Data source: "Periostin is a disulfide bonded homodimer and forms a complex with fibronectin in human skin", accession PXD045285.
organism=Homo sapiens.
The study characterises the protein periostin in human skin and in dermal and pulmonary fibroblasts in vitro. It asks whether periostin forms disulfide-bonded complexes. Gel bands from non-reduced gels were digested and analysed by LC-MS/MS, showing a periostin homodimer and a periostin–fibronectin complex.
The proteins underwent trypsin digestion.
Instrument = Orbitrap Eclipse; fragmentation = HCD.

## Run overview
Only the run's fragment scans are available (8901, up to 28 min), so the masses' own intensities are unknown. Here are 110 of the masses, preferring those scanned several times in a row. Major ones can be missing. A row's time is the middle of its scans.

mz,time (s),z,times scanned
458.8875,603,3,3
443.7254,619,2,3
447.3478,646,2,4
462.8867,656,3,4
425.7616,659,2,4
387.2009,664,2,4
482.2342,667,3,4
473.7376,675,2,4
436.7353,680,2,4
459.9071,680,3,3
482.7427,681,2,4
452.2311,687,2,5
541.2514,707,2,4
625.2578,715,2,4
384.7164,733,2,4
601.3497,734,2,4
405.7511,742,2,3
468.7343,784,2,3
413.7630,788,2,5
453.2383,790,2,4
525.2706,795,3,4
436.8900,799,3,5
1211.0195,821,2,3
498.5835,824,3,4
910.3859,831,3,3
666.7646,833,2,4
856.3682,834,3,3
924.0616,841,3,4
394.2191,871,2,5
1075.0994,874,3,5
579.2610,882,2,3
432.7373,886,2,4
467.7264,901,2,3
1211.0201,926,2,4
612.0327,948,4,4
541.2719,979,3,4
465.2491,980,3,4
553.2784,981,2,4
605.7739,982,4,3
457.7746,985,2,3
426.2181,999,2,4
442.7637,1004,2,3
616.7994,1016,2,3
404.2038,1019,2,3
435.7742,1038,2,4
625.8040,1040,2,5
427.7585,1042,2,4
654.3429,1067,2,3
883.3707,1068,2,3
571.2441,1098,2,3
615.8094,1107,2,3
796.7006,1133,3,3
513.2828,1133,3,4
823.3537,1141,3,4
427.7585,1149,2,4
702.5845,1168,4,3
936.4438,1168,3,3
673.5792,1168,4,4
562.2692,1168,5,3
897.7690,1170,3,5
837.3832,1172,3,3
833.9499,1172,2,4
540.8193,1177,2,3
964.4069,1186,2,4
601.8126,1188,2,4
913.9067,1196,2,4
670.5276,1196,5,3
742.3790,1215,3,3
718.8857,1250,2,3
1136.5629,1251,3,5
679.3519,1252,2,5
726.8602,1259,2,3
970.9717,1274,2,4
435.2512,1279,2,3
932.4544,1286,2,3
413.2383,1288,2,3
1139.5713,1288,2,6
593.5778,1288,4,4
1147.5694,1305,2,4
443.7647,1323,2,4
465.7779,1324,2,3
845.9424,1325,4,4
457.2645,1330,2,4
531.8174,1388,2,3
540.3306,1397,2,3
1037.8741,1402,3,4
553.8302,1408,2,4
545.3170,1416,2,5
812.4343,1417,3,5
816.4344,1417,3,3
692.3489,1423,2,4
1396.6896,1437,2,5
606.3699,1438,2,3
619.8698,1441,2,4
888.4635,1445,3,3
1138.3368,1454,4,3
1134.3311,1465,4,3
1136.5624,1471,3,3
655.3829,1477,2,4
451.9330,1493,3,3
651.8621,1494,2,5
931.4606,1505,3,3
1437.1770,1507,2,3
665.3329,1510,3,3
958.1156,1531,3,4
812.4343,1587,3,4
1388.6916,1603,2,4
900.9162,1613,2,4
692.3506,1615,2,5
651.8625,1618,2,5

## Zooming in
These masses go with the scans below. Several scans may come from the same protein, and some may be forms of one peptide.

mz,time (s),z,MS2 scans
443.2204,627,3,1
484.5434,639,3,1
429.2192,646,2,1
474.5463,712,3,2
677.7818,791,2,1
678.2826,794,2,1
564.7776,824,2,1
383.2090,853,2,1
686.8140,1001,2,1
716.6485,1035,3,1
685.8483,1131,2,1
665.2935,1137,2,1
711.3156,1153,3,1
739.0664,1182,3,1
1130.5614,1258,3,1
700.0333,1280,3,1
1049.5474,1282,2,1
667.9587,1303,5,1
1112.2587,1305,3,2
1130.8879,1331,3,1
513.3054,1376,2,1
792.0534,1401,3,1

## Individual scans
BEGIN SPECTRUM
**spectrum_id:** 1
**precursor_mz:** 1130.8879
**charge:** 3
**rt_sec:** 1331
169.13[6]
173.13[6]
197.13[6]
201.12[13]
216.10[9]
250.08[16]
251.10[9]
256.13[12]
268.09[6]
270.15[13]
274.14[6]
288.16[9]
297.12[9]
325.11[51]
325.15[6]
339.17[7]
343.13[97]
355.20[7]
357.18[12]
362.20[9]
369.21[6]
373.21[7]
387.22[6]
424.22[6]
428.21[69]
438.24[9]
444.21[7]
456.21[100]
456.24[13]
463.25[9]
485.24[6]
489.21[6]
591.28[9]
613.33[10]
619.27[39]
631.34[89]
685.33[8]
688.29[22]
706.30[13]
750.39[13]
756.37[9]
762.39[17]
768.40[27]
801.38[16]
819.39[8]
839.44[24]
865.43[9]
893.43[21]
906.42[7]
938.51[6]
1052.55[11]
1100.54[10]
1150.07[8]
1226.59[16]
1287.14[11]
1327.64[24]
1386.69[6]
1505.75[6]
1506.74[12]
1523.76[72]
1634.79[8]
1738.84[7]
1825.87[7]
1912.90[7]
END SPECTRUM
Rank 1: [-17.0265]-QSSGLYSLSSVVSVTSSSQPVTC[+71.0371]NVAHPATNTK 90%
Ions assigned: PV-CO internal (169.13) | SL-CO internal (173.13) | PV internal (197.13) | SL internal (201.12) | SQ internal (216.10) | YS internal (251.10) | SSV-H2O internal (256.13) | b3-H2O (268.09) | PAT internal (270.15) | SSV internal (274.14) | SLS internal (288.16) | b4-H2O (325.11) | b4 (343.13) | y3 (362.20) | SSVV internal (373.21) | LSSV internal (387.22) | a5 (428.21) | b5 (456.21) | y4 (463.25) | PATNT internal (485.24) | VTC[+71.0371]N internal (489.21) | a6 (591.28) | y6-H2O (613.33) | b6 (619.27) | y6 (631.34) | PVTC[+71.0371]NV internal (685.33) | b7-H2O (688.29) | b7 (706.30) | y7-H2O (750.39) | y14++ (762.39) | y7 (768.40) | b8-H2O (801.38) | b8 (819.39) | y8 (839.44) | b9 (906.42) | y9 (938.51) | y10 (1052.55) | y21++ (1100.54) | y22++ (1150.07) | y11 (1226.59) | y12 (1327.64) | y27++ (1386.69) | y14-H2O (1505.75) | y14-NH3 (1506.74) | y14 (1523.76) | b17-H2O (1634.79) | y16 (1738.84) | y17 (1825.87)

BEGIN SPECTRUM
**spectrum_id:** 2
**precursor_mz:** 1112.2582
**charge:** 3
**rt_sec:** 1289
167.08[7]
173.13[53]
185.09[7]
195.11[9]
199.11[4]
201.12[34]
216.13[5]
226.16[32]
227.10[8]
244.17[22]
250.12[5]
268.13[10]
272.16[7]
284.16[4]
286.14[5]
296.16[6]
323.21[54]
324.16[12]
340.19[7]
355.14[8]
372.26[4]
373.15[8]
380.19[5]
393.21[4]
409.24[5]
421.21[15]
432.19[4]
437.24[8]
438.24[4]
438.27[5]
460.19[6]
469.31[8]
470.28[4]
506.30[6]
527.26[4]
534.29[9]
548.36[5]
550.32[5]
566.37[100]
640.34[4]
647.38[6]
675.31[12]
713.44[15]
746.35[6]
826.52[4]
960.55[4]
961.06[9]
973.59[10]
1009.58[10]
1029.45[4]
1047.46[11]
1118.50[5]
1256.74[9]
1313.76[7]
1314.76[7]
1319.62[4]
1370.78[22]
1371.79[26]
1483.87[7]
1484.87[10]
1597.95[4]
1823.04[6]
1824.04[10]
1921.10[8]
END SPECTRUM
Rank 1: TVAPSTC[+71.0371]SKPTC[+71.0371]PPPELLGGPSVFIFPPKPK 90%
Ions assigned: PS-H2O internal (167.08) | a2 (173.13) | PS internal (185.09) | PP internal (195.11) | PT internal (199.11) | b2 (201.12) | SK internal (216.13) | y2-H2O (226.16) | PE internal (227.10) | y2 (244.17) | PST-H2O internal (268.13) | b3 (272.16) | PSV internal (284.16) | PST internal (286.14) | PPK internal (323.21) | PPE internal (324.16) | PEL internal (340.19) | PTC[+71.0371]-H2O internal (355.14) | y3 (372.26) | PTC[+71.0371] internal (373.15) | PPPE internal (421.21) | PPEL internal (437.24) | b5-H2O (438.24) | PSTC[+71.0371] internal (460.19) | y4 (469.31) | FPPK internal (470.28) | PPPEL internal (534.29) | PPELL internal (550.32) | y5 (566.37) | PPPELL internal (647.38) | PSTC[+71.0371]SK internal (675.31) | y6 (713.44) | y7 (826.52) | y18++ (960.55) | y18++ M+1 (961.06) | y8 (973.59) | y11 (1256.74) | y12 (1313.76) | y12 M+1 (1314.76) | y13 (1370.78) | y13 M+1 (1371.79) | y14 (1483.87) | y14 M+1 (1484.87) | y17 (1823.04) | y17 M+1 (1824.04)

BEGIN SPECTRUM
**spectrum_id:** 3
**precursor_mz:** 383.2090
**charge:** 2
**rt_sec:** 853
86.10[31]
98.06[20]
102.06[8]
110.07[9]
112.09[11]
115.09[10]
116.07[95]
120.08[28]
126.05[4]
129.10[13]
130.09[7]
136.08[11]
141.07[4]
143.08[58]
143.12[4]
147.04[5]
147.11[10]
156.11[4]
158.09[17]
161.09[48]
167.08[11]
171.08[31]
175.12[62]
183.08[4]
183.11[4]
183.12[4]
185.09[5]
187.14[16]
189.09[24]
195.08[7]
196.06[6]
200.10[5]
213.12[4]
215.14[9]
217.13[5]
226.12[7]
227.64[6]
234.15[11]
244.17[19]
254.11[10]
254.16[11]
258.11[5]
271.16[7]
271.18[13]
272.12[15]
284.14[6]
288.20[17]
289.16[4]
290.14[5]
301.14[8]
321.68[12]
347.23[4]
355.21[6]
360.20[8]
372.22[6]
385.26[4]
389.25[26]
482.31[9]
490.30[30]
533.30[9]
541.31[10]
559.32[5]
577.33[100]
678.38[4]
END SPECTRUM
Rank 1: STSLTTR 55%; alternatively STSTLTR 5%; alternatively anything else 40%
The peaks leave doubt about the order of one residue pair.
From: Mucin-6 (MUC6, Q6W4X9), if the peptide is right
Ions assigned (best match): L/I immonium (86.10) | R-NH3 immonium (112.09) | y1-NH3 (158.09) | a2 (161.09) | b2-H2O (171.08) | y1 (175.12) | b2 (189.09) | b3-H2O (258.11) | y4 (490.30) | y5-H2O (559.32) | y5 (577.33) | y6 (678.38)

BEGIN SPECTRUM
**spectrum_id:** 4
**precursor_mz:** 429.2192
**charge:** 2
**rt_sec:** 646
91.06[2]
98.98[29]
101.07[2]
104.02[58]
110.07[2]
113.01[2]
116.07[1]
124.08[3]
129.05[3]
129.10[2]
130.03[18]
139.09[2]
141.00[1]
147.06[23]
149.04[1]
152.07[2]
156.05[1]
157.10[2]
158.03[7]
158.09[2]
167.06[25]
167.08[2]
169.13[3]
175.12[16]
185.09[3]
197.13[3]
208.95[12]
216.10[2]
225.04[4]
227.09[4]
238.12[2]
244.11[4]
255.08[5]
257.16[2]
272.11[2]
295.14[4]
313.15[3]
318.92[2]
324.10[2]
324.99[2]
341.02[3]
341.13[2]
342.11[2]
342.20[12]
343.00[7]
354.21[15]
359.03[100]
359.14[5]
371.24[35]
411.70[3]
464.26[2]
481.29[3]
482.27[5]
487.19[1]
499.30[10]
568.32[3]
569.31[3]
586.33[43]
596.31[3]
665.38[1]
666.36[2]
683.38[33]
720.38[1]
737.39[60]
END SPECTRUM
Rank 1: C[+71.0371]PSQPVR 90%
From: Procollagen C-endopeptidase enhancer 1 (PCOLCE, Q15113)
Ions assigned: Q immonium (101.07) | a1 (147.06) | y1-NH3 (158.09) | y1 (175.12) | a2 (244.11) | y2-NH3 (257.16) | b2 (272.11) | PSQ-H2O internal (295.14) | PSQ internal (313.15) | b3-H2O (341.13) | y6++ (342.20) | y3-NH3 (354.21) | b3 (359.14) | y3 (371.24) | y4-H2O (481.29) | y4-NH3 (482.27) | b4 (487.19) | y4 (499.30) | y5-H2O (568.32) | y5-NH3 (569.31) | y5 (586.33) | y6-H2O (665.38) | y6-NH3 (666.36) | y6 (683.38)

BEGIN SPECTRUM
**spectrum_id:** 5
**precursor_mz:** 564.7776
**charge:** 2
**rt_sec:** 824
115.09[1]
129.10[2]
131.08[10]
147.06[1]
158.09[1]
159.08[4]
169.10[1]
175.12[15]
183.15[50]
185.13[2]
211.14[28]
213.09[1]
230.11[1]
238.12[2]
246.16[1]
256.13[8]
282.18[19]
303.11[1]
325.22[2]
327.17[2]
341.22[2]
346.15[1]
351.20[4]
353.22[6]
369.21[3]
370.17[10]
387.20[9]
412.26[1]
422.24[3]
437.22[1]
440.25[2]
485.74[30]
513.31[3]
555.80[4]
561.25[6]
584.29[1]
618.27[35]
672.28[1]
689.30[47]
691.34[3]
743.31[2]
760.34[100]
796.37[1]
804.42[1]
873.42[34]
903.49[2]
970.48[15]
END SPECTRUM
Rank 1: SAPLAAGC[+71.0371]PDR 90%
From: Serine protease HTRA1 (HTRA1, Q92743)
Ions assigned: a2 (131.08) | y1-NH3 (158.09) | b2 (159.08) | AP internal (169.10) | y1 (175.12) | PL-CO internal (183.15) | LA internal (185.13) | PL internal (211.14) | PD internal (213.09) | b3-H2O (238.12) | b3 (256.13) | APL internal (282.18) | AGC[+71.0371] internal (303.11) | a4 (341.22) | b4-H2O (351.20) | APLA internal (353.22) | b4 (369.21) | y3-NH3 (370.17) | y3 (387.20) | a5 (412.26) | b5-H2O (422.24) | y8++ (437.22) | b5 (440.25) | y9++ (485.74) | y4 (561.25) | PLAAGC[+71.0371] internal (584.29) | y5 (618.27) | y6-NH3 (672.28) | y6 (689.30) | y7-NH3 (743.31) | y7 (760.34) | y8 (873.42) | y9 (970.48)

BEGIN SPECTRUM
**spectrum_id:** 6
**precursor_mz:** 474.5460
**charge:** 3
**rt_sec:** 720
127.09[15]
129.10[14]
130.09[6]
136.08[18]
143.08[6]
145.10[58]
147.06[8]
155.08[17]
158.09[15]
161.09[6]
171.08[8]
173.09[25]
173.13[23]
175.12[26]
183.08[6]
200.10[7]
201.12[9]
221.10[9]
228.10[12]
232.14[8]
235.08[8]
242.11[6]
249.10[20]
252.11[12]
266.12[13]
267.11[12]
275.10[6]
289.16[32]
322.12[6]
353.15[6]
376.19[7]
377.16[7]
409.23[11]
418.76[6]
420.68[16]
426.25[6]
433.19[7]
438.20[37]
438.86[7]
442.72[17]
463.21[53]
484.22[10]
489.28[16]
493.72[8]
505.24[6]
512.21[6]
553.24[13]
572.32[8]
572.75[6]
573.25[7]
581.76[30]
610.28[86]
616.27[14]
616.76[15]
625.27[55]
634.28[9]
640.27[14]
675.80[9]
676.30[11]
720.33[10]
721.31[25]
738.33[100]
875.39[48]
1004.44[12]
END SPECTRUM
Rank 1: ATSGTEHQFC[+71.0371]GGR 90%
From: Procollagen C-endopeptidase enhancer 1 (PCOLCE, Q15113)
Ions assigned: a2 (145.10) | b2-H2O (155.08) | y1-NH3 (158.09) | b2 (173.09) | y1 (175.12) | y2 (232.14) | b3-H2O (242.11) | EH-H2O internal (249.10) | HQ internal (266.12) | EH internal (267.11) | y3 (289.16) | FC[+71.0371] internal (322.12) | y7++ (438.20) | y4 (463.21) | y8-H2O++ (493.72) | y9++ (553.24) | y10-H2O++ (572.75) | y10-NH3++ (573.25) | y10++ (581.76) | y5 (610.28) | y11-H2O++ (616.27) | y11-NH3++ (616.76) | y11++ (625.27) | y12++ (675.80) | y6-NH3 (721.31) | y6 (738.33) | y7 (875.39) | y8 (1004.44)

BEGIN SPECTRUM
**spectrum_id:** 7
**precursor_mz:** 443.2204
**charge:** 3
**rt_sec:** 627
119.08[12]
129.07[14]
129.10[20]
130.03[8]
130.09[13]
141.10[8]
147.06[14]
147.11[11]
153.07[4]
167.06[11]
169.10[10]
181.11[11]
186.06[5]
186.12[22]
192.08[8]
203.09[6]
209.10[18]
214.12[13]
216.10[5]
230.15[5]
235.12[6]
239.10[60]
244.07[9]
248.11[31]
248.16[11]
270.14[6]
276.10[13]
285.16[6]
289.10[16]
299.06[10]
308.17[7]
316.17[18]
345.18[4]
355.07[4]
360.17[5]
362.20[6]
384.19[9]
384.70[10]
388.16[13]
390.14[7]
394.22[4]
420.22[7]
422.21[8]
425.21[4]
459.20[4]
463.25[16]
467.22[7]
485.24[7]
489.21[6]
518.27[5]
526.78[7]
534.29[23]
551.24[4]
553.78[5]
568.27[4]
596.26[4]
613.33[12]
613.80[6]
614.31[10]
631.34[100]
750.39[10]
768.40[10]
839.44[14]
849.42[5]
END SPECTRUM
Against scan 1, the neutral mass is about 2063.00 Da lighter. Shared peaks include that scan's y3, y4, y6, y7 and y8.
Rank 1: TC[+71.0371]NVAHPATNTK 90%
Ions assigned: y1-H2O (129.10) | y1-NH3 (130.09) | PA-CO internal (141.10) | y1 (147.11) | PA internal (169.10) | AH-CO internal (181.11) | NV-CO internal (186.12) | AH internal (209.10) | NV internal (214.12) | TN internal (216.10) | y2-H2O (230.15) | HP internal (235.12) | a2 (248.11) | y2 (248.16) | PAT internal (270.14) | b2 (276.10) | NVA internal (285.16) | C[+71.0371]N internal (289.10) | VAH internal (308.17) | y6++ (316.17) | y3-NH3 (345.18) | y3 (362.20) | PATN internal (384.19) | y7++ (384.70) | C[+71.0371]NV internal (388.16) | b3 (390.14) | y8++ (420.22) | NVAH internal (422.21) | C[+71.0371]NVA internal (459.20) | y4 (463.25) | PATNT internal (485.24) | b4 (489.21) | y10-NH3++ (518.27) | y10++ (526.78) | y5 (534.29) | y6-H2O (613.33) | y11++ (613.80) | y6-NH3 (614.31) | y6 (631.34) | y7-H2O (750.39) | y7 (768.40) | y8 (839.44)

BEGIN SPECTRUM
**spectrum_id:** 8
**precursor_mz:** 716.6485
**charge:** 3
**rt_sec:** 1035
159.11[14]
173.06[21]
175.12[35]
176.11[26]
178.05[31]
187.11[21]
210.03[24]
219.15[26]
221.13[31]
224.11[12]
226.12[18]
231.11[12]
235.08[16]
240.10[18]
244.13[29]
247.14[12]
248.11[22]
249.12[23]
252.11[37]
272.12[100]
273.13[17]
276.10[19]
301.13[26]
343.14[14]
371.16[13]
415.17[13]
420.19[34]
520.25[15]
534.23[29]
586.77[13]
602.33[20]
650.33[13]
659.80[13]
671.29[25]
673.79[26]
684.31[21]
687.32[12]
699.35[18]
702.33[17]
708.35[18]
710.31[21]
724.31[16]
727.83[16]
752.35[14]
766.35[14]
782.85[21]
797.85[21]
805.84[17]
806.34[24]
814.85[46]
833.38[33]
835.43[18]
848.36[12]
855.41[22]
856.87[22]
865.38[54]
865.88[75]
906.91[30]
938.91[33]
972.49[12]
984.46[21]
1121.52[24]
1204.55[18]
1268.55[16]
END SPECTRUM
Rank 1: GDVFTC[+71.0371]SVM[+15.9949]HEALHNHYT 90%
Ions assigned: SV-CO internal (159.11) | b2 (173.06) | SV internal (187.11) | VF-CO internal (219.15) | FT-CO internal (221.13) | HN-CO internal (224.11) | FT-H2O internal (231.11) | a3 (244.13) | VF internal (247.14) | TC[+71.0371]-CO internal (248.11) | FT internal (249.12) | HN internal (252.11) | b3 (272.12) | HY-CO internal (273.13) | TC[+71.0371] internal (276.10) | HY internal (301.13) | NHY internal (415.17) | y3 (420.19) | y4 (534.23) | y5 (671.29) | y11++ (684.31) | y12++ (727.83) | y13-CH4SO++ (782.85) | y13-H2O++ (805.84) | y13-NH3++ (806.34) | y13++ (814.85) | y14-CH4SO++ (833.38) | y7 (855.41) | y14-NH3++ (856.87) | y14++ (865.38) | y14++ M+1 (865.88) | y15-CH4SO++ (906.91) | y15++ (938.91) | y8 (984.46) | y9 (1121.52) | y10-CH4SO (1204.55) | y10 (1268.55)

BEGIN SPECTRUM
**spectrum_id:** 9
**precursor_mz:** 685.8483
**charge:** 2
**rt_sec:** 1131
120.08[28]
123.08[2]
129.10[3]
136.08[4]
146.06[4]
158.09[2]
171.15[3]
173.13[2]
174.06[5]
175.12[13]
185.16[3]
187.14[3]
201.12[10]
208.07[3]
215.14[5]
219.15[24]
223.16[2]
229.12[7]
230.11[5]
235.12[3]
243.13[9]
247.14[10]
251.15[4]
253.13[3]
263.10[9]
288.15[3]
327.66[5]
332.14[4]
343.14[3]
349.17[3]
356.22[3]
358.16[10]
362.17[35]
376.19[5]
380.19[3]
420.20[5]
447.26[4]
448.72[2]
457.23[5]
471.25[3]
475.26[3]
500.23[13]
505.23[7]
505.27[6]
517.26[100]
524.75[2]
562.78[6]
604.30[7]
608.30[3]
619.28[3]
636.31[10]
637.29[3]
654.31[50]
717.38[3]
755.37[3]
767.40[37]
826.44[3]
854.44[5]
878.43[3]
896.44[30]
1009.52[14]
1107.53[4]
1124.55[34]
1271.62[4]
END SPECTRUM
Rank 1: VFDLELHPAC[+71.0371]R 90%
From: Procollagen C-endopeptidase enhancer 1 (PCOLCE, Q15113)
Ions assigned: F immonium (120.08) | y1-NH3 (158.09) | y1 (175.12) | DL-CO internal (201.12) | LE-CO internal (215.14) | a2 (219.15) | LH-CO internal (223.16) | DL internal (229.12) | HP internal (235.12) | LE internal (243.13) | b2 (247.14) | LH internal (251.15) | FD internal (263.10) | y5++ (327.66) | y2-NH3 (332.14) | PAC[+71.0371] internal (343.14) | y2 (349.17) | LEL internal (356.22) | DLE internal (358.16) | b3 (362.17) | FDL internal (376.19) | ELH internal (380.19) | y3 (420.20) | a4 (447.26) | y7++ (448.72) | DLEL internal (471.25) | b4 (475.26) | y4-NH3 (500.23) | FDLE internal (505.23) | y8++ (505.27) | y4 (517.26) | y9++ (562.78) | b5 (604.30) | y10++ (636.31) | y5-NH3 (637.29) | y5 (654.31) | b6 (717.38) | y6 (767.40) | a7 (826.44) | b7 (854.44) | y7-H2O (878.43) | y7 (896.44) | y8 (1009.52) | y9-NH3 (1107.53) | y9 (1124.55) | y10 (1271.62)

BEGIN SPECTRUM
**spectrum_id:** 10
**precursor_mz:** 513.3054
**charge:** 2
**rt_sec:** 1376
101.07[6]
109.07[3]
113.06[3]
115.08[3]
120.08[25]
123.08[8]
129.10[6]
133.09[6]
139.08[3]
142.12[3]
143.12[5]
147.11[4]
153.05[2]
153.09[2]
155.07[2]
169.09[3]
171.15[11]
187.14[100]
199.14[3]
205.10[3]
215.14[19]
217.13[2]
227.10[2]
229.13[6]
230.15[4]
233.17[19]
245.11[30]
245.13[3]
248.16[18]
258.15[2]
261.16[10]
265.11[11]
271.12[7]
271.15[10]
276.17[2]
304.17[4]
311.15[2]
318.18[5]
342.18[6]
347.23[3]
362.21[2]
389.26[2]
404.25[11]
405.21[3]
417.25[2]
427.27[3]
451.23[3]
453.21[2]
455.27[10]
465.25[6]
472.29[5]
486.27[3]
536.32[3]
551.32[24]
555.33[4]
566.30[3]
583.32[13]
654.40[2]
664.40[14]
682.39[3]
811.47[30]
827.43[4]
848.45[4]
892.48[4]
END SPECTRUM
Rank 1: TLFLFGVTK 85%; alternatively TLFIFGVTK 10%
The I/L forms fit the peaks equally well.
From: Pregnancy-specific beta-1-glycoprotein 3 (PSG3, Q16557) (or a close relative)
Ions assigned (best match): F immonium (120.08) | y1-H2O (129.10) | y1 (147.11) | a2 (187.14) | FG internal (205.10) | b2 (215.14) | y2-H2O (230.15) | LF-CO internal (233.17) | y2 (248.16) | GVT internal (258.15) | LF internal (261.16) | FGV internal (304.17) | LFG internal (318.18) | y3 (347.23) | b3 (362.21) | y4 (404.25) | FGVT internal (405.21) | LFGV internal (417.25) | FLFG internal (465.25) | y5 (551.32) | y6 (664.40) | y7 (811.47)

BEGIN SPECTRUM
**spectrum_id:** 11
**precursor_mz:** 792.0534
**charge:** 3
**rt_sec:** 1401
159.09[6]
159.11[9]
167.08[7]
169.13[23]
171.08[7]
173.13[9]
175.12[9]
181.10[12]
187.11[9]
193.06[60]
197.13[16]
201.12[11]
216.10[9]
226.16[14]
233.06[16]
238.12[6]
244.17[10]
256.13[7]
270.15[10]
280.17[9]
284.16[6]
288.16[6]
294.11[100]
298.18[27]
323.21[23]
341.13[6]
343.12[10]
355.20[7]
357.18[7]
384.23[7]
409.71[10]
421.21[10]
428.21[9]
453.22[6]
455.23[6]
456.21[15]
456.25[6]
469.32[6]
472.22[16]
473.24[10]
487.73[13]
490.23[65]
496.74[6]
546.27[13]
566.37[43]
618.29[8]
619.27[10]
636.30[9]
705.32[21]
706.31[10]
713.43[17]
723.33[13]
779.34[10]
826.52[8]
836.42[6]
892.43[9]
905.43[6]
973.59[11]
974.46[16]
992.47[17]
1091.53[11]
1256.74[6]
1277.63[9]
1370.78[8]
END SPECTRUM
Rank 1: QSSGLYSLSSVVSVTSSSQPVTC[+71.0371] 90%
Ions assigned: SV-CO internal (159.11) | PV-CO internal (169.13) | SL-CO internal (173.13) | SV internal (187.11) | y1 (193.06) | PV internal (197.13) | SL internal (201.12) | b2 (216.10) | SLS-H2O internal (270.15) | PVT-H2O internal (280.17) | SLS internal (288.16) | y2 (294.11) | PVT internal (298.18) | b4-NH3 (343.12) | SGLY internal (421.21) | b5-H2O (455.23) | b5-NH3 (456.21) | y4-H2O (472.22) | b5 (473.24) | y4 (490.23) | y5 (618.29) | b6-NH3 (619.27) | b6 (636.30) | y6 (705.32) | b7 (723.33) | b8 (836.42) | b9-H2O (905.43) | b10-H2O (992.47) | b11-H2O (1091.53) | b13-H2O (1277.63)

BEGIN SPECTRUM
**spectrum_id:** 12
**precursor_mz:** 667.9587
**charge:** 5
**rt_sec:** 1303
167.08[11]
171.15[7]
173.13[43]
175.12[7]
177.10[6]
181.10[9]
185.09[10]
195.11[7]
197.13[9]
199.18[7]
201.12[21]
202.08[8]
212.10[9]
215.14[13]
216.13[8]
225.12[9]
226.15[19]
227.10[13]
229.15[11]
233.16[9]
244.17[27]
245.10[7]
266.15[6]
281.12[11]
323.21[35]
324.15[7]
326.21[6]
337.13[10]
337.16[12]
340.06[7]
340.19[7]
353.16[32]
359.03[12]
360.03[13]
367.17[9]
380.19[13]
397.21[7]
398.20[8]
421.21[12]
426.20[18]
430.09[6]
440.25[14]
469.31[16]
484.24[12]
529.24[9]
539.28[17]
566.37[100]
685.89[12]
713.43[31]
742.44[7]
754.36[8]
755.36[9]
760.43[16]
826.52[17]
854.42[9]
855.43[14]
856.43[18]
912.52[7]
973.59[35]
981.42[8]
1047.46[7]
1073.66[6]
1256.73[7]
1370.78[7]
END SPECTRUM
Rank 1: TVAPSTC[+71.0371]SKPTC[+71.0371]PPPELLGGPSVFIFPPKPK via the M+1 peak 90%
Ions assigned: a2 (173.13) | b2 (201.12) | GGP internal (212.10) | y2-H2O (226.15) | y2 (244.17) | PPK internal (323.21) | PPE internal (324.15) | PEL internal (340.19) | PPPE internal (421.21) | y4 (469.31) | b6-H2O (539.28) | y5 (566.37) | y13++ (685.89) | y6 (713.43) | y14++ (742.44) | y7 (826.52) | y8 (973.59) | y11 (1256.73) | y13 (1370.78)

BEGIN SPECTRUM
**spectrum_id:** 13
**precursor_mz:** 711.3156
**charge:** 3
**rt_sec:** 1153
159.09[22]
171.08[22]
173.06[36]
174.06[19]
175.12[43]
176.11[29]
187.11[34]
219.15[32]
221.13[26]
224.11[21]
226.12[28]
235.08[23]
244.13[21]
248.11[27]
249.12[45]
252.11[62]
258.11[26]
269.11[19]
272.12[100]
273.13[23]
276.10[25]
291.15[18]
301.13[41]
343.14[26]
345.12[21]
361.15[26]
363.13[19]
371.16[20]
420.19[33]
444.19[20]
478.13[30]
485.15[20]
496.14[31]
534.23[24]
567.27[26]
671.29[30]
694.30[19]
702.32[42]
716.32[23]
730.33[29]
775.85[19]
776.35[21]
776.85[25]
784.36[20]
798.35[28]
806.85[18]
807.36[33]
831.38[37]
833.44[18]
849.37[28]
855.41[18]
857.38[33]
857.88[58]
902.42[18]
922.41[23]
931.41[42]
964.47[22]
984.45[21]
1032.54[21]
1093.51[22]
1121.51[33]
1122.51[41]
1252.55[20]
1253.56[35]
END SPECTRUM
Compared with scan 8, the neutral mass is about 16.00 Da lighter. Recurring here: scan 8's b2, b3, y3, y4, y5, y7, y8 and y9. Shifted by that mass, divided by the ion's charge: that scan's y10 to 1252.55, y13++ to 806.85, y14++ to 857.38.
Rank 1: GDVFTC[+71.0371]SVMHEALHNHYT 90%
Ions assigned: b2 (173.06) | a3 (244.13) | b3 (272.12) | C[+71.0371]SV-H2O internal (343.14) | TC[+71.0371]S-H2O internal (345.12) | C[+71.0371]SV internal (361.15) | TC[+71.0371]S internal (363.13) | y3 (420.19) | y4 (534.23) | y5 (671.29) | y13-NH3++ (798.35) | y13++ (806.85) | y13++ M+1 (807.36) | y7 (855.41) | y14++ (857.38) | y14++ M+1 (857.88) | y8 (984.45) | y9 (1121.51) | y9 M+1 (1122.51) | y10 (1252.55)

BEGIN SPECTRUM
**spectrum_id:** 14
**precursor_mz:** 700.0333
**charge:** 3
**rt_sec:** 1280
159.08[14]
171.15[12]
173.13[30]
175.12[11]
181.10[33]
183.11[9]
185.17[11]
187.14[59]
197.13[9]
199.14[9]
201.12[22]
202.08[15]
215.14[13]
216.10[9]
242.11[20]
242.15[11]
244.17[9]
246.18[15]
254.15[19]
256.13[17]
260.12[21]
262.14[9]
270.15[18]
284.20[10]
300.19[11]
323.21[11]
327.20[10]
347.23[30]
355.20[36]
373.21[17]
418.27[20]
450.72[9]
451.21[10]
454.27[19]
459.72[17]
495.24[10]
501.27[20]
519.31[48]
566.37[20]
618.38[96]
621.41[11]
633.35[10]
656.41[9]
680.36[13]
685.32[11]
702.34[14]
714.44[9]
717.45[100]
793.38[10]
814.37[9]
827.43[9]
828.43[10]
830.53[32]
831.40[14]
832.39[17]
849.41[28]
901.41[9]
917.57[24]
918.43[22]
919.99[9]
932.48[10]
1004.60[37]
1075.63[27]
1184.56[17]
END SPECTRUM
Rank 1: TGTLQSNFC[+71.0371]ASSLVVTATVK 90%
From: Procollagen C-endopeptidase enhancer 1 (PCOLCE, Q15113)
Ions assigned: b2 (159.08) | VV-CO internal (171.15) | TL-CO internal (187.14) | TL-H2O internal (197.13) | VV internal (199.14) | y4-NH3++ (201.12) | SN internal (202.08) | TL internal (215.14) | QS internal (216.10) | b3-H2O (242.11) | LQ internal (242.15) | y2 (246.18) | b3 (260.12) | SLV internal (300.19) | y3 (347.23) | b4-H2O (355.20) | b4 (373.21) | y4 (418.27) | b5 (501.27) | y5 (519.31) | y6 (618.38) | b7-NH3 (685.32) | b7 (702.34) | y7 (717.45) | y8 (830.53) | b8-H2O (831.40) | b8-NH3 (832.39) | b8 (849.41) | y9 (917.57) | y17++ (919.99) | y10 (1004.60) | y11 (1075.63)

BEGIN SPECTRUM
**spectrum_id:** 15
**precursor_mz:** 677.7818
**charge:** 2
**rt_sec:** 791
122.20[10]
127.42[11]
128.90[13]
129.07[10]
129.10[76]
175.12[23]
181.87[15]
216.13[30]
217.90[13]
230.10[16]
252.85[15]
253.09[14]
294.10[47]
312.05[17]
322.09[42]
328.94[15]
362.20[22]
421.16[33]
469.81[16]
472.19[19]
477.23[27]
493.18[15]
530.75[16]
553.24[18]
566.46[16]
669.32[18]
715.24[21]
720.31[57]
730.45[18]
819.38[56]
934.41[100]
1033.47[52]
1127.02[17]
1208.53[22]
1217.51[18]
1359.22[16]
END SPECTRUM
Rank 1: M[+15.9949]C[+71.0371]VDVNEC[+71.0371]QR 90%
From: Fibulin-1 (FBLN1, P23142)
Ions assigned: y1 (175.12) | a2 (294.10) | b2 (322.09) | b3 (421.16) | b4-CH4SO (472.19) | y3 (477.23) | y5 (720.31) | y6 (819.38) | y7 (934.41) | y8 (1033.47)

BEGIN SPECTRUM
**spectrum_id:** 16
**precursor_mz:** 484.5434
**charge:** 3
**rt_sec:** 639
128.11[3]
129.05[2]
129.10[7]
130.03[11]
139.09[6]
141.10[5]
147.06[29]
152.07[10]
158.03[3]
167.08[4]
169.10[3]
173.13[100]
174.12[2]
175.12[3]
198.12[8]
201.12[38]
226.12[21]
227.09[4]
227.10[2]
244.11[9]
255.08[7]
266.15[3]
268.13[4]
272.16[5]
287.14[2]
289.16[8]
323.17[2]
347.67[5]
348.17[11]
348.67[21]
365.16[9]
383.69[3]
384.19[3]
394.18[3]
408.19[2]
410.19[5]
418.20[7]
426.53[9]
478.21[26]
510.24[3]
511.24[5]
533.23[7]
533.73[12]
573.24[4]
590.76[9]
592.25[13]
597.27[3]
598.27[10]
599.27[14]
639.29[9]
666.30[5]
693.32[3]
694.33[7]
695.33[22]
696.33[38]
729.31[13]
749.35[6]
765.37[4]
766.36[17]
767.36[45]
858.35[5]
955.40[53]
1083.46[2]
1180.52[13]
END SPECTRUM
Rank 1: C[+71.0371]PPQPEHC[+71.0371]EGGR 90%
From: Serine protease HTRA1 (HTRA1, Q92743)
Ions assigned: a1 (147.06) | y1 (175.12) | a2 (244.11) | y3 (289.16) | PPQ internal (323.17) | y6++ (365.16) | y10+++ (394.18) | y4 (418.20) | y11+++ (426.53) | y8++ (478.21) | y9-H2O++ (533.23) | y9-NH3++ (533.73) | y10++ (590.76) | y5 (592.25) | y11++ (639.29) | y6 (729.31) | y7 (858.35) | y8 (955.40) | y9 (1083.46) | y10 (1180.52)

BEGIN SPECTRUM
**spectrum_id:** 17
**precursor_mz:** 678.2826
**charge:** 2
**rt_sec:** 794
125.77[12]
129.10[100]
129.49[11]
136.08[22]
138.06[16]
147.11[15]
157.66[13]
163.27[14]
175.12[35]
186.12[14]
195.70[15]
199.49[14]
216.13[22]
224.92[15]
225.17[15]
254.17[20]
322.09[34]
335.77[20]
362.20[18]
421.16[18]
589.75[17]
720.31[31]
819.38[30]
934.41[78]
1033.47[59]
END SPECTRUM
Rank 1: M[+15.9949]C[+71.0371]VDVNEC[+71.0371]QR via the M+1 peak 85%; alternatively anything else 15%
From: Fibulin-1 (FBLN1, P23142)
Ions assigned: y1 (175.12) | b2 (322.09) | b3 (421.16) | y5 (720.31) | y6 (819.38) | y7 (934.41) | y8 (1033.47)

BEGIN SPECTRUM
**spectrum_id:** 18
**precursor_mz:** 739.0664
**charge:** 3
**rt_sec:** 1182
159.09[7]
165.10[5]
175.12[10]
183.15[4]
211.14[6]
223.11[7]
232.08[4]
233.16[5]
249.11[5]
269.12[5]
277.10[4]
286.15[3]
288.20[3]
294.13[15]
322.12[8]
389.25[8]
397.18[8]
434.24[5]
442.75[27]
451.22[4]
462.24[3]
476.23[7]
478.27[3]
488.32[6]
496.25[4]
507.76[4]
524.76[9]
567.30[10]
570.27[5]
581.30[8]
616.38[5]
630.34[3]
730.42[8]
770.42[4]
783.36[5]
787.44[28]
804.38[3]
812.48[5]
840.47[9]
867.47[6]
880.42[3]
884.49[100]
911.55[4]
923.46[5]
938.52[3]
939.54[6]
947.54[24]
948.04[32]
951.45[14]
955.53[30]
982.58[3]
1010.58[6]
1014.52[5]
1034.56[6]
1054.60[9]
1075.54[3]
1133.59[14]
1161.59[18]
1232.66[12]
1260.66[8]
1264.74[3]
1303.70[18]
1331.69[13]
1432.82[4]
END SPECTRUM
Rank 1: FC[+71.0371]GTFRPAPLVAPGNQVTLR 90%
From: Procollagen C-endopeptidase enhancer 1 (PCOLCE, Q15113)
Ions assigned: y1 (175.12) | PL-CO internal (183.15) | PL internal (211.14) | PGN internal (269.12) | y2 (288.20) | a2 (294.13) | b2 (322.12) | y3 (389.25) | PGNQ internal (397.18) | y8-NH3++ (434.24) | y8++ (442.75) | GTFR internal (462.24) | b8++ (476.23) | y9++ (478.27) | y4 (488.32) | PGNQV internal (496.25) | b9++ (524.76) | b10++ (581.30) | y5 (616.38) | y6 (730.42) | y7-NH3 (770.42) | b6 (783.36) | y7 (787.44) | y8-NH3 (867.47) | y8 (884.49) | a8 (923.46) | y18-H2O++ (938.52) | y18++ (947.54) | y18++ M+1 (948.04) | b8 (951.45) | y9 (955.53) | y19++ (1034.56) | y10 (1054.60) | a10 (1133.59) | b10 (1161.59) | a11 (1232.66) | b11 (1260.66) | y12 (1264.74) | a12 (1303.70) | b12 (1331.69) | y14 (1432.82)

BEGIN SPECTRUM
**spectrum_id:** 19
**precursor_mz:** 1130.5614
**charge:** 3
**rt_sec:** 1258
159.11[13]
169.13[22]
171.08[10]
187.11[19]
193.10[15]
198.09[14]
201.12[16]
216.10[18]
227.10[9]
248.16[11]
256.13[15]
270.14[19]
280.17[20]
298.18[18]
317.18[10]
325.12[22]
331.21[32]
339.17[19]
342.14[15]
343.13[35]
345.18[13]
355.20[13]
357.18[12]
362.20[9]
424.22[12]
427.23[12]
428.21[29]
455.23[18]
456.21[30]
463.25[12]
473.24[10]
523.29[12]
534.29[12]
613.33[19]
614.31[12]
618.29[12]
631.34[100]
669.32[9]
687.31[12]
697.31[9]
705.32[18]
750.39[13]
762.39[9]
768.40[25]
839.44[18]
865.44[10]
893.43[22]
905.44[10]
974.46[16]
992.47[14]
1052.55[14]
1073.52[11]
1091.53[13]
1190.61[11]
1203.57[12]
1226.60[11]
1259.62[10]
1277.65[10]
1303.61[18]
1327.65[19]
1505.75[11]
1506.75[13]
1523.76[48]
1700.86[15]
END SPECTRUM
Rank 1: QSSGLYS[-18.0106]LSSVVSVTSSSQPVTC[+71.0371]NVAHPATNTK 25%; alternatively QSSGLYSLSS[-18.0106]VVSVTSSSQPVTC[+71.0371]NVAHPATNTK 5%; alternatively QSSGLYSLS[-18.0106]SVVSVTSSSQPVTC[+71.0371]NVAHPATNTK 5%; alternatively anything else 65%
Same sequence; the site is what is uncertain.
Ions assigned (best match): SV-CO internal (159.11) | SV internal (187.11) | b2-H2O (198.09) | LS internal (201.12) | b2 (216.10) | y2 (248.16) | S[-18.0106]LS internal (270.14) | PVT-H2O internal (280.17) | PVT internal (298.18) | b4-H2O (342.14) | b4-NH3 (343.13) | y3-NH3 (345.18) | S[-18.0106]LSS internal (357.18) | y3 (362.20) | b5-H2O (455.23) | b5-NH3 (456.21) | y4 (463.25) | b5 (473.24) | y5 (534.29) | y6-H2O (613.33) | y6-NH3 (614.31) | b6-H2O (618.29) | y6 (631.34) | b7-H2O (687.31) | b7 (705.32) | y7-H2O (750.39) | y14++ (762.39) | y7 (768.40) | y8 (839.44) | b9 (905.44) | b10-H2O (974.46) | b10 (992.47) | y10 (1052.55) | b11-H2O (1073.52) | b11 (1091.53) | b12 (1190.61) | y11 (1226.60) | b13-H2O (1259.62) | b13 (1277.65) | y12 (1327.65) | y14-H2O (1505.75) | y14-NH3 (1506.75) | y14 (1523.76)

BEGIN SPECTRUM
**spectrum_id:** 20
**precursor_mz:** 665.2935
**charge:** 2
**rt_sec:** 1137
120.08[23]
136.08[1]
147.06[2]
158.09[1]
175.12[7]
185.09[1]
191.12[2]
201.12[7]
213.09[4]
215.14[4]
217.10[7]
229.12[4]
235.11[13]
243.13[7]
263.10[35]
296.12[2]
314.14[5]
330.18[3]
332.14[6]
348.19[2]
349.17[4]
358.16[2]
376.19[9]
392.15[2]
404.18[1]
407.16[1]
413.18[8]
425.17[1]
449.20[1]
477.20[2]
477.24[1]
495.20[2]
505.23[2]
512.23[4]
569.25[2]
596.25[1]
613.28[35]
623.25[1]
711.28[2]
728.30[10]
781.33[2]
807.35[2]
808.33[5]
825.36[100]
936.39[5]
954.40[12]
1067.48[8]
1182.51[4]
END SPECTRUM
Rank 1: FDLEPDTYC[+71.0371]R 90%
From: Procollagen C-endopeptidase enhancer 1 (PCOLCE, Q15113)
Ions assigned: F immonium (120.08) | Y immonium (136.08) | y1-NH3 (158.09) | y1 (175.12) | PD-CO internal (185.09) | DL-CO internal (201.12) | PD internal (213.09) | LE-CO internal (215.14) | DL internal (229.12) | a2 (235.11) | LE internal (243.13) | b2 (263.10) | PDT-H2O internal (296.12) | PDT internal (314.14) | y2-NH3 (332.14) | a3 (348.19) | y2 (349.17) | DLE internal (358.16) | b3 (376.19) | y6-H2O++ (404.18) | y6++ (413.18) | PDTY internal (477.20) | a4 (477.24) | y3-NH3 (495.20) | b4 (505.23) | y3 (512.23) | y4-NH3 (596.25) | y4 (613.28) | y5-NH3 (711.28) | y5 (728.30) | y6-H2O (807.35) | y6-NH3 (808.33) | y6 (825.36) | y7-H2O (936.39) | y7 (954.40) | y8 (1067.48) | y9 (1182.51)

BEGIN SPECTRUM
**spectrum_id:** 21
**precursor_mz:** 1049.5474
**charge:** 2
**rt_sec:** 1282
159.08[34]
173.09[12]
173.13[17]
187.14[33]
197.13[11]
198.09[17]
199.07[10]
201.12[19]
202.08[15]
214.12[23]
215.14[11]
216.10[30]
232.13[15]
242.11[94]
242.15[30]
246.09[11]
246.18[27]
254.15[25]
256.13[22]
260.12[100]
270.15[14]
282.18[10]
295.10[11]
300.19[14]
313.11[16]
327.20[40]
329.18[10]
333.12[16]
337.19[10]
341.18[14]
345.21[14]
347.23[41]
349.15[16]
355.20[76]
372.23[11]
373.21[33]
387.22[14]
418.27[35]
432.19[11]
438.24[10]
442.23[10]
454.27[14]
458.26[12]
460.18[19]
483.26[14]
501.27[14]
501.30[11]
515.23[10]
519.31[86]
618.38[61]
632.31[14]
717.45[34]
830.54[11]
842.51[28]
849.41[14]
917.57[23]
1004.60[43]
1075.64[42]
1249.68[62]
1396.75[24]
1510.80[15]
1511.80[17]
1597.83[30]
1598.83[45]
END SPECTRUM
Same neutral mass as scan 14, in a different charge state and at about the same time. Recurring here: scan 14's y4, y5, y6, y7, y8, y9, y10 and y11.
Rank 1: TGTLQSNFC[+71.0371]ASSLVVTATVK 90%
From: Procollagen C-endopeptidase enhancer 1 (PCOLCE, Q15113)
Ions assigned: b2 (159.08) | TA internal (173.09) | SL-CO internal (173.13) | TL-CO internal (187.14) | TL-H2O internal (197.13) | QS-H2O internal (198.09) | SL internal (201.12) | SN internal (202.08) | TL internal (215.14) | QS internal (216.10) | a3 (232.13) | b3-H2O (242.11) | LQ internal (242.15) | C[+71.0371]A internal (246.09) | y2 (246.18) | b3 (260.12) | SLV-H2O internal (282.18) | SLV internal (300.19) | LQS internal (329.18) | C[+71.0371]AS internal (333.12) | a4 (345.21) | y3 (347.23) | SNF internal (349.15) | b4-H2O (355.20) | b4 (373.21) | SSLV internal (387.22) | y4 (418.27) | b5-H2O (483.26) | b5 (501.27) | y5-H2O (501.30) | y5 (519.31) | y6 (618.38) | y7 (717.45) | y8 (830.54) | b8 (849.41) | y9 (917.57) | y10 (1004.60) | y11 (1075.64) | y12 (1249.68) | y13 (1396.75) | y14 (1510.80) | y14 M+1 (1511.80) | y15 (1597.83) | y15 M+1 (1598.83)

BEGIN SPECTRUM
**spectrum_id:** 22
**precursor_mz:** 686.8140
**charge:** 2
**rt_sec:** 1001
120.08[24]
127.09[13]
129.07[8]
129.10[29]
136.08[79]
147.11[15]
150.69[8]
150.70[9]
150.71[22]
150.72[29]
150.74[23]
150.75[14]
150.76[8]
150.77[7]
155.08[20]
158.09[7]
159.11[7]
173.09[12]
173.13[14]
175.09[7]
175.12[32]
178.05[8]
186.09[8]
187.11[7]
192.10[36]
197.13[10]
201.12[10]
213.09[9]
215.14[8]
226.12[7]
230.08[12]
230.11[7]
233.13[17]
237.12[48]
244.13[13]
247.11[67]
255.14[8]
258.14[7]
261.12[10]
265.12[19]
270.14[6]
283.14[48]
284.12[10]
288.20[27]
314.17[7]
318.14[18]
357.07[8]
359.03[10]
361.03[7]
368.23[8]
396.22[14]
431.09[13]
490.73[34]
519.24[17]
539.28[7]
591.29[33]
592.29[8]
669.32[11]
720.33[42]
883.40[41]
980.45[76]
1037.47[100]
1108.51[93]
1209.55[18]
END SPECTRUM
Rank 1: YTAGPYEC[+71.0371]EIR 90%
From: Pregnancy-specific beta-1-glycoprotein 3 (PSG3, Q16557) (or a close relative)
Ions assigned: GP-CO internal (127.09) | AG internal (129.07) | Y immonium (136.08) | GP internal (155.08) | y1-NH3 (158.09) | TA internal (173.09) | y1 (175.12) | AGP internal (226.12) | TAG internal (230.11) | PY-CO internal (233.13) | a2 (237.12) | b2-H2O (247.11) | PY internal (261.12) | b2 (265.12) | y2 (288.20) | b3-H2O (318.14) | y7++ (490.73) | y8++ (519.24) | y4 (591.29) | y5 (720.33) | y6 (883.40) | y7 (980.45) | y8 (1037.47) | y9 (1108.51) | y10 (1209.55)

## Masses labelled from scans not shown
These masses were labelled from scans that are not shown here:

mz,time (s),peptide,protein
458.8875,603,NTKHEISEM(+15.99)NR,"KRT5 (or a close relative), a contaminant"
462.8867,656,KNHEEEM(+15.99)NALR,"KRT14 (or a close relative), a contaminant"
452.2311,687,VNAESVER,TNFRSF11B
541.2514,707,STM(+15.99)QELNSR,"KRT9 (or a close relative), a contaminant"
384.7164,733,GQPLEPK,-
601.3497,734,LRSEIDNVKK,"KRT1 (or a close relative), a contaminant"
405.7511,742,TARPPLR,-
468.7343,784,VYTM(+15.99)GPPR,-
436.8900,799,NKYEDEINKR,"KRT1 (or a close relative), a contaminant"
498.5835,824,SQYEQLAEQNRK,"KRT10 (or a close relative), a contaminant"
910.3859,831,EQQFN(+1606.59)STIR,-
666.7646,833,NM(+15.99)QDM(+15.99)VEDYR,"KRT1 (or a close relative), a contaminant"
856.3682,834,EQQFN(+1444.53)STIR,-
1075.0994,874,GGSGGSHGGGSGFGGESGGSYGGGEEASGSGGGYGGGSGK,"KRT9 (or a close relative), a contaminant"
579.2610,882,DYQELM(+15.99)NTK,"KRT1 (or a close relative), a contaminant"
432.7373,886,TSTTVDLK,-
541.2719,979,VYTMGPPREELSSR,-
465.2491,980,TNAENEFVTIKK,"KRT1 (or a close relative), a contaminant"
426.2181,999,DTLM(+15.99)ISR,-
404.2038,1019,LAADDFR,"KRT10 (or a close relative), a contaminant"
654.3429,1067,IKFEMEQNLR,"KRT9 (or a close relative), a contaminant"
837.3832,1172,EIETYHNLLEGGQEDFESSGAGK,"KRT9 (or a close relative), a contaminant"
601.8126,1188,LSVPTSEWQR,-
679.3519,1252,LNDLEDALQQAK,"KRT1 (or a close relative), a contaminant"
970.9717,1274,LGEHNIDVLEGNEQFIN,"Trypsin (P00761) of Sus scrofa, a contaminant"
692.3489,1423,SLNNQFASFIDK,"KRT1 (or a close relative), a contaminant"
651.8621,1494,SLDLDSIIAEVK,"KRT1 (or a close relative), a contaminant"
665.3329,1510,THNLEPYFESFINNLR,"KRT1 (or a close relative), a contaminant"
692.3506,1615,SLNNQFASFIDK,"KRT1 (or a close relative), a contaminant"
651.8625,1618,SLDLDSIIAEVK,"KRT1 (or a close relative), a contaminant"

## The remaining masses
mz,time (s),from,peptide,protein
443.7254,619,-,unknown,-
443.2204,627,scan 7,TC[+71.0371]NVAHPATNTK,-
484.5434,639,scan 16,C[+71.0371]PPQPEHC[+71.0371]EGGR,HTRA1
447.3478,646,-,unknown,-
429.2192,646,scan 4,C[+71.0371]PSQPVR,PCOLCE
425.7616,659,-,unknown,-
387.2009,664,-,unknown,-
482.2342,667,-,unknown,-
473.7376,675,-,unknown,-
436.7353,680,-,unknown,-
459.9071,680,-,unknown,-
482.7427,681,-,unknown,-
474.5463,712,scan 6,ATSGTEHQFC[+71.0371]GGR,PCOLCE
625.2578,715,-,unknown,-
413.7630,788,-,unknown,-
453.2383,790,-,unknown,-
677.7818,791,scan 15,M[+15.9949]C[+71.0371]VDVNEC[+71.0371]QR,FBLN1
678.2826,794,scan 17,M[+15.9949]C[+71.0371]VDVNEC[+71.0371]QR via the M+1 peak,FBLN1
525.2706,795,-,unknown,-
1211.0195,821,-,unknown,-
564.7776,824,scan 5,SAPLAAGC[+71.0371]PDR,HTRA1
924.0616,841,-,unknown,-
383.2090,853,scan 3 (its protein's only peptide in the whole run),STSLTTR (uncertain),"MUC6, if the peptide is right (rests on one peptide)"
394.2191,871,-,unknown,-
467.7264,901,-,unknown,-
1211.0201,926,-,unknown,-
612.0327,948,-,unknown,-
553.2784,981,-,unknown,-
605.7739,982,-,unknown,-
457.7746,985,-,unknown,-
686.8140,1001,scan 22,YTAGPYEC[+71.0371]EIR,PSG3 (or a close relative)
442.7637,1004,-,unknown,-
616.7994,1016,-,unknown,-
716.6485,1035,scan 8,GDVFTC[+71.0371]SVM[+15.9949]HEALHNHYT,-
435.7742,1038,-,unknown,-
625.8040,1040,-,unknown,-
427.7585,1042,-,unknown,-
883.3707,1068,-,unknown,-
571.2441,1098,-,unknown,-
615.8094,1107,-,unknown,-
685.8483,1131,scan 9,VFDLELHPAC[+71.0371]R,PCOLCE
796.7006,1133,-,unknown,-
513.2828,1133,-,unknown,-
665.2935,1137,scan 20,FDLEPDTYC[+71.0371]R,PCOLCE
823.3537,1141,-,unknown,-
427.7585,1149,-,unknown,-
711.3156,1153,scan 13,GDVFTC[+71.0371]SVMHEALHNHYT,-
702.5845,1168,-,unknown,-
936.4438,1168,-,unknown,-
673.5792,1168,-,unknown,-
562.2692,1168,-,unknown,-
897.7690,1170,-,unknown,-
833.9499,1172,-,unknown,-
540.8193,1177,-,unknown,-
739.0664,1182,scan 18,FC[+71.0371]GTFRPAPLVAPGNQVTLR,PCOLCE
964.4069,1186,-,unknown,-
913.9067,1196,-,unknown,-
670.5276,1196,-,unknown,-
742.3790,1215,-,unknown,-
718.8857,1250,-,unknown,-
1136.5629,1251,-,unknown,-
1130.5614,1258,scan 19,QSSGLYS[-18.0106]LSSVVSVTSSSQPVTC[+71.0371]NVAHPATNTK (only a guess),-
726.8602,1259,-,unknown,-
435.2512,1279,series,"likely a PEG-type polymer or detergent, in a series with steps of C2H4O",-
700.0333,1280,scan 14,TGTLQSNFC[+71.0371]ASSLVVTATVK,PCOLCE
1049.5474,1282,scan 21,TGTLQSNFC[+71.0371]ASSLVVTATVK,PCOLCE
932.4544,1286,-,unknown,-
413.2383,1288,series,"likely a PEG-type polymer or detergent, in a series with steps of C2H4O",-
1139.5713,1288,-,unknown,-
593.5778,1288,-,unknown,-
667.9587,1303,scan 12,TVAPSTC[+71.0371]SKPTC[+71.0371]PPPELLGGPSVFIFPPKPK via the M+1 peak,-
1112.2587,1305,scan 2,TVAPSTC[+71.0371]SKPTC[+71.0371]PPPELLGGPSVFIFPPKPK,-
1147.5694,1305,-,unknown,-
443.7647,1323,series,"likely a PEG-type polymer or detergent, in a series with steps of C2H4O",-
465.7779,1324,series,"likely a PEG-type polymer or detergent, in a series with steps of C2H4O",-
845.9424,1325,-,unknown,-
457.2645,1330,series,"likely a PEG-type polymer or detergent, in a series with steps of C2H4O",-
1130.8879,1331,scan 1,[-17.0265]-QSSGLYSLSSVVSVTSSSQPVTC[+71.0371]NVAHPATNTK,-
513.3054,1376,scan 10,TLFLFGVTK,PSG3 (or a close relative)
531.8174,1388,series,"likely a PEG-type polymer or detergent, in a series with steps of C2H4O",-
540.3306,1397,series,"likely a PEG-type polymer or detergent, in a series with steps of C2H4O",-
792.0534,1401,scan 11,QSSGLYSLSSVVSVTSSSQPVTC[+71.0371],-
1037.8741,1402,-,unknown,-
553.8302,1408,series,"likely a PEG-type polymer or detergent, in a series with steps of C2H4O",-
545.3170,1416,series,"likely a PEG-type polymer or detergent, in a series with steps of C2H4O",-
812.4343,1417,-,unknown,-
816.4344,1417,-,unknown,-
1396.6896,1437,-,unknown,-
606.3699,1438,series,"likely a PEG-type polymer or detergent, in a series with steps of C2H4O",-
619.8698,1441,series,"likely a PEG-type polymer or detergent, in a series with steps of C2H4O",-
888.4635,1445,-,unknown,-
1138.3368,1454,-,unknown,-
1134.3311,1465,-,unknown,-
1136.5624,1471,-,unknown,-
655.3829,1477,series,"likely a PEG-type polymer or detergent, in a series with steps of C2H4O",-
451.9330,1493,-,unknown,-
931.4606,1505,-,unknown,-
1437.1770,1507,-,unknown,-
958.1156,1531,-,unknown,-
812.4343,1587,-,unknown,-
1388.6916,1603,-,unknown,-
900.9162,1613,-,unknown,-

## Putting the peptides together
- Scans 4, 6, 9, 14, 18, 20 and 21: 6 peptides of Procollagen C-endopeptidase enhancer 1 (PCOLCE, Q15113). These scans cover residues 81-91, 111-130, 150-162, 205-214, 325-344 and 437-443 of its 449 residues.
- Scans 5 and 16: 2 peptides of Serine protease HTRA1 (HTRA1, Q92743). These scans cover residues 30-40 and 46-57 of its 480 residues.
- Scans 10 and 22: 2 peptides of Pregnancy-specific beta-1-glycoprotein 3 (PSG3, Q16557). These scans cover residues 201-220 of its 428 residues. Each could also come from a close relative.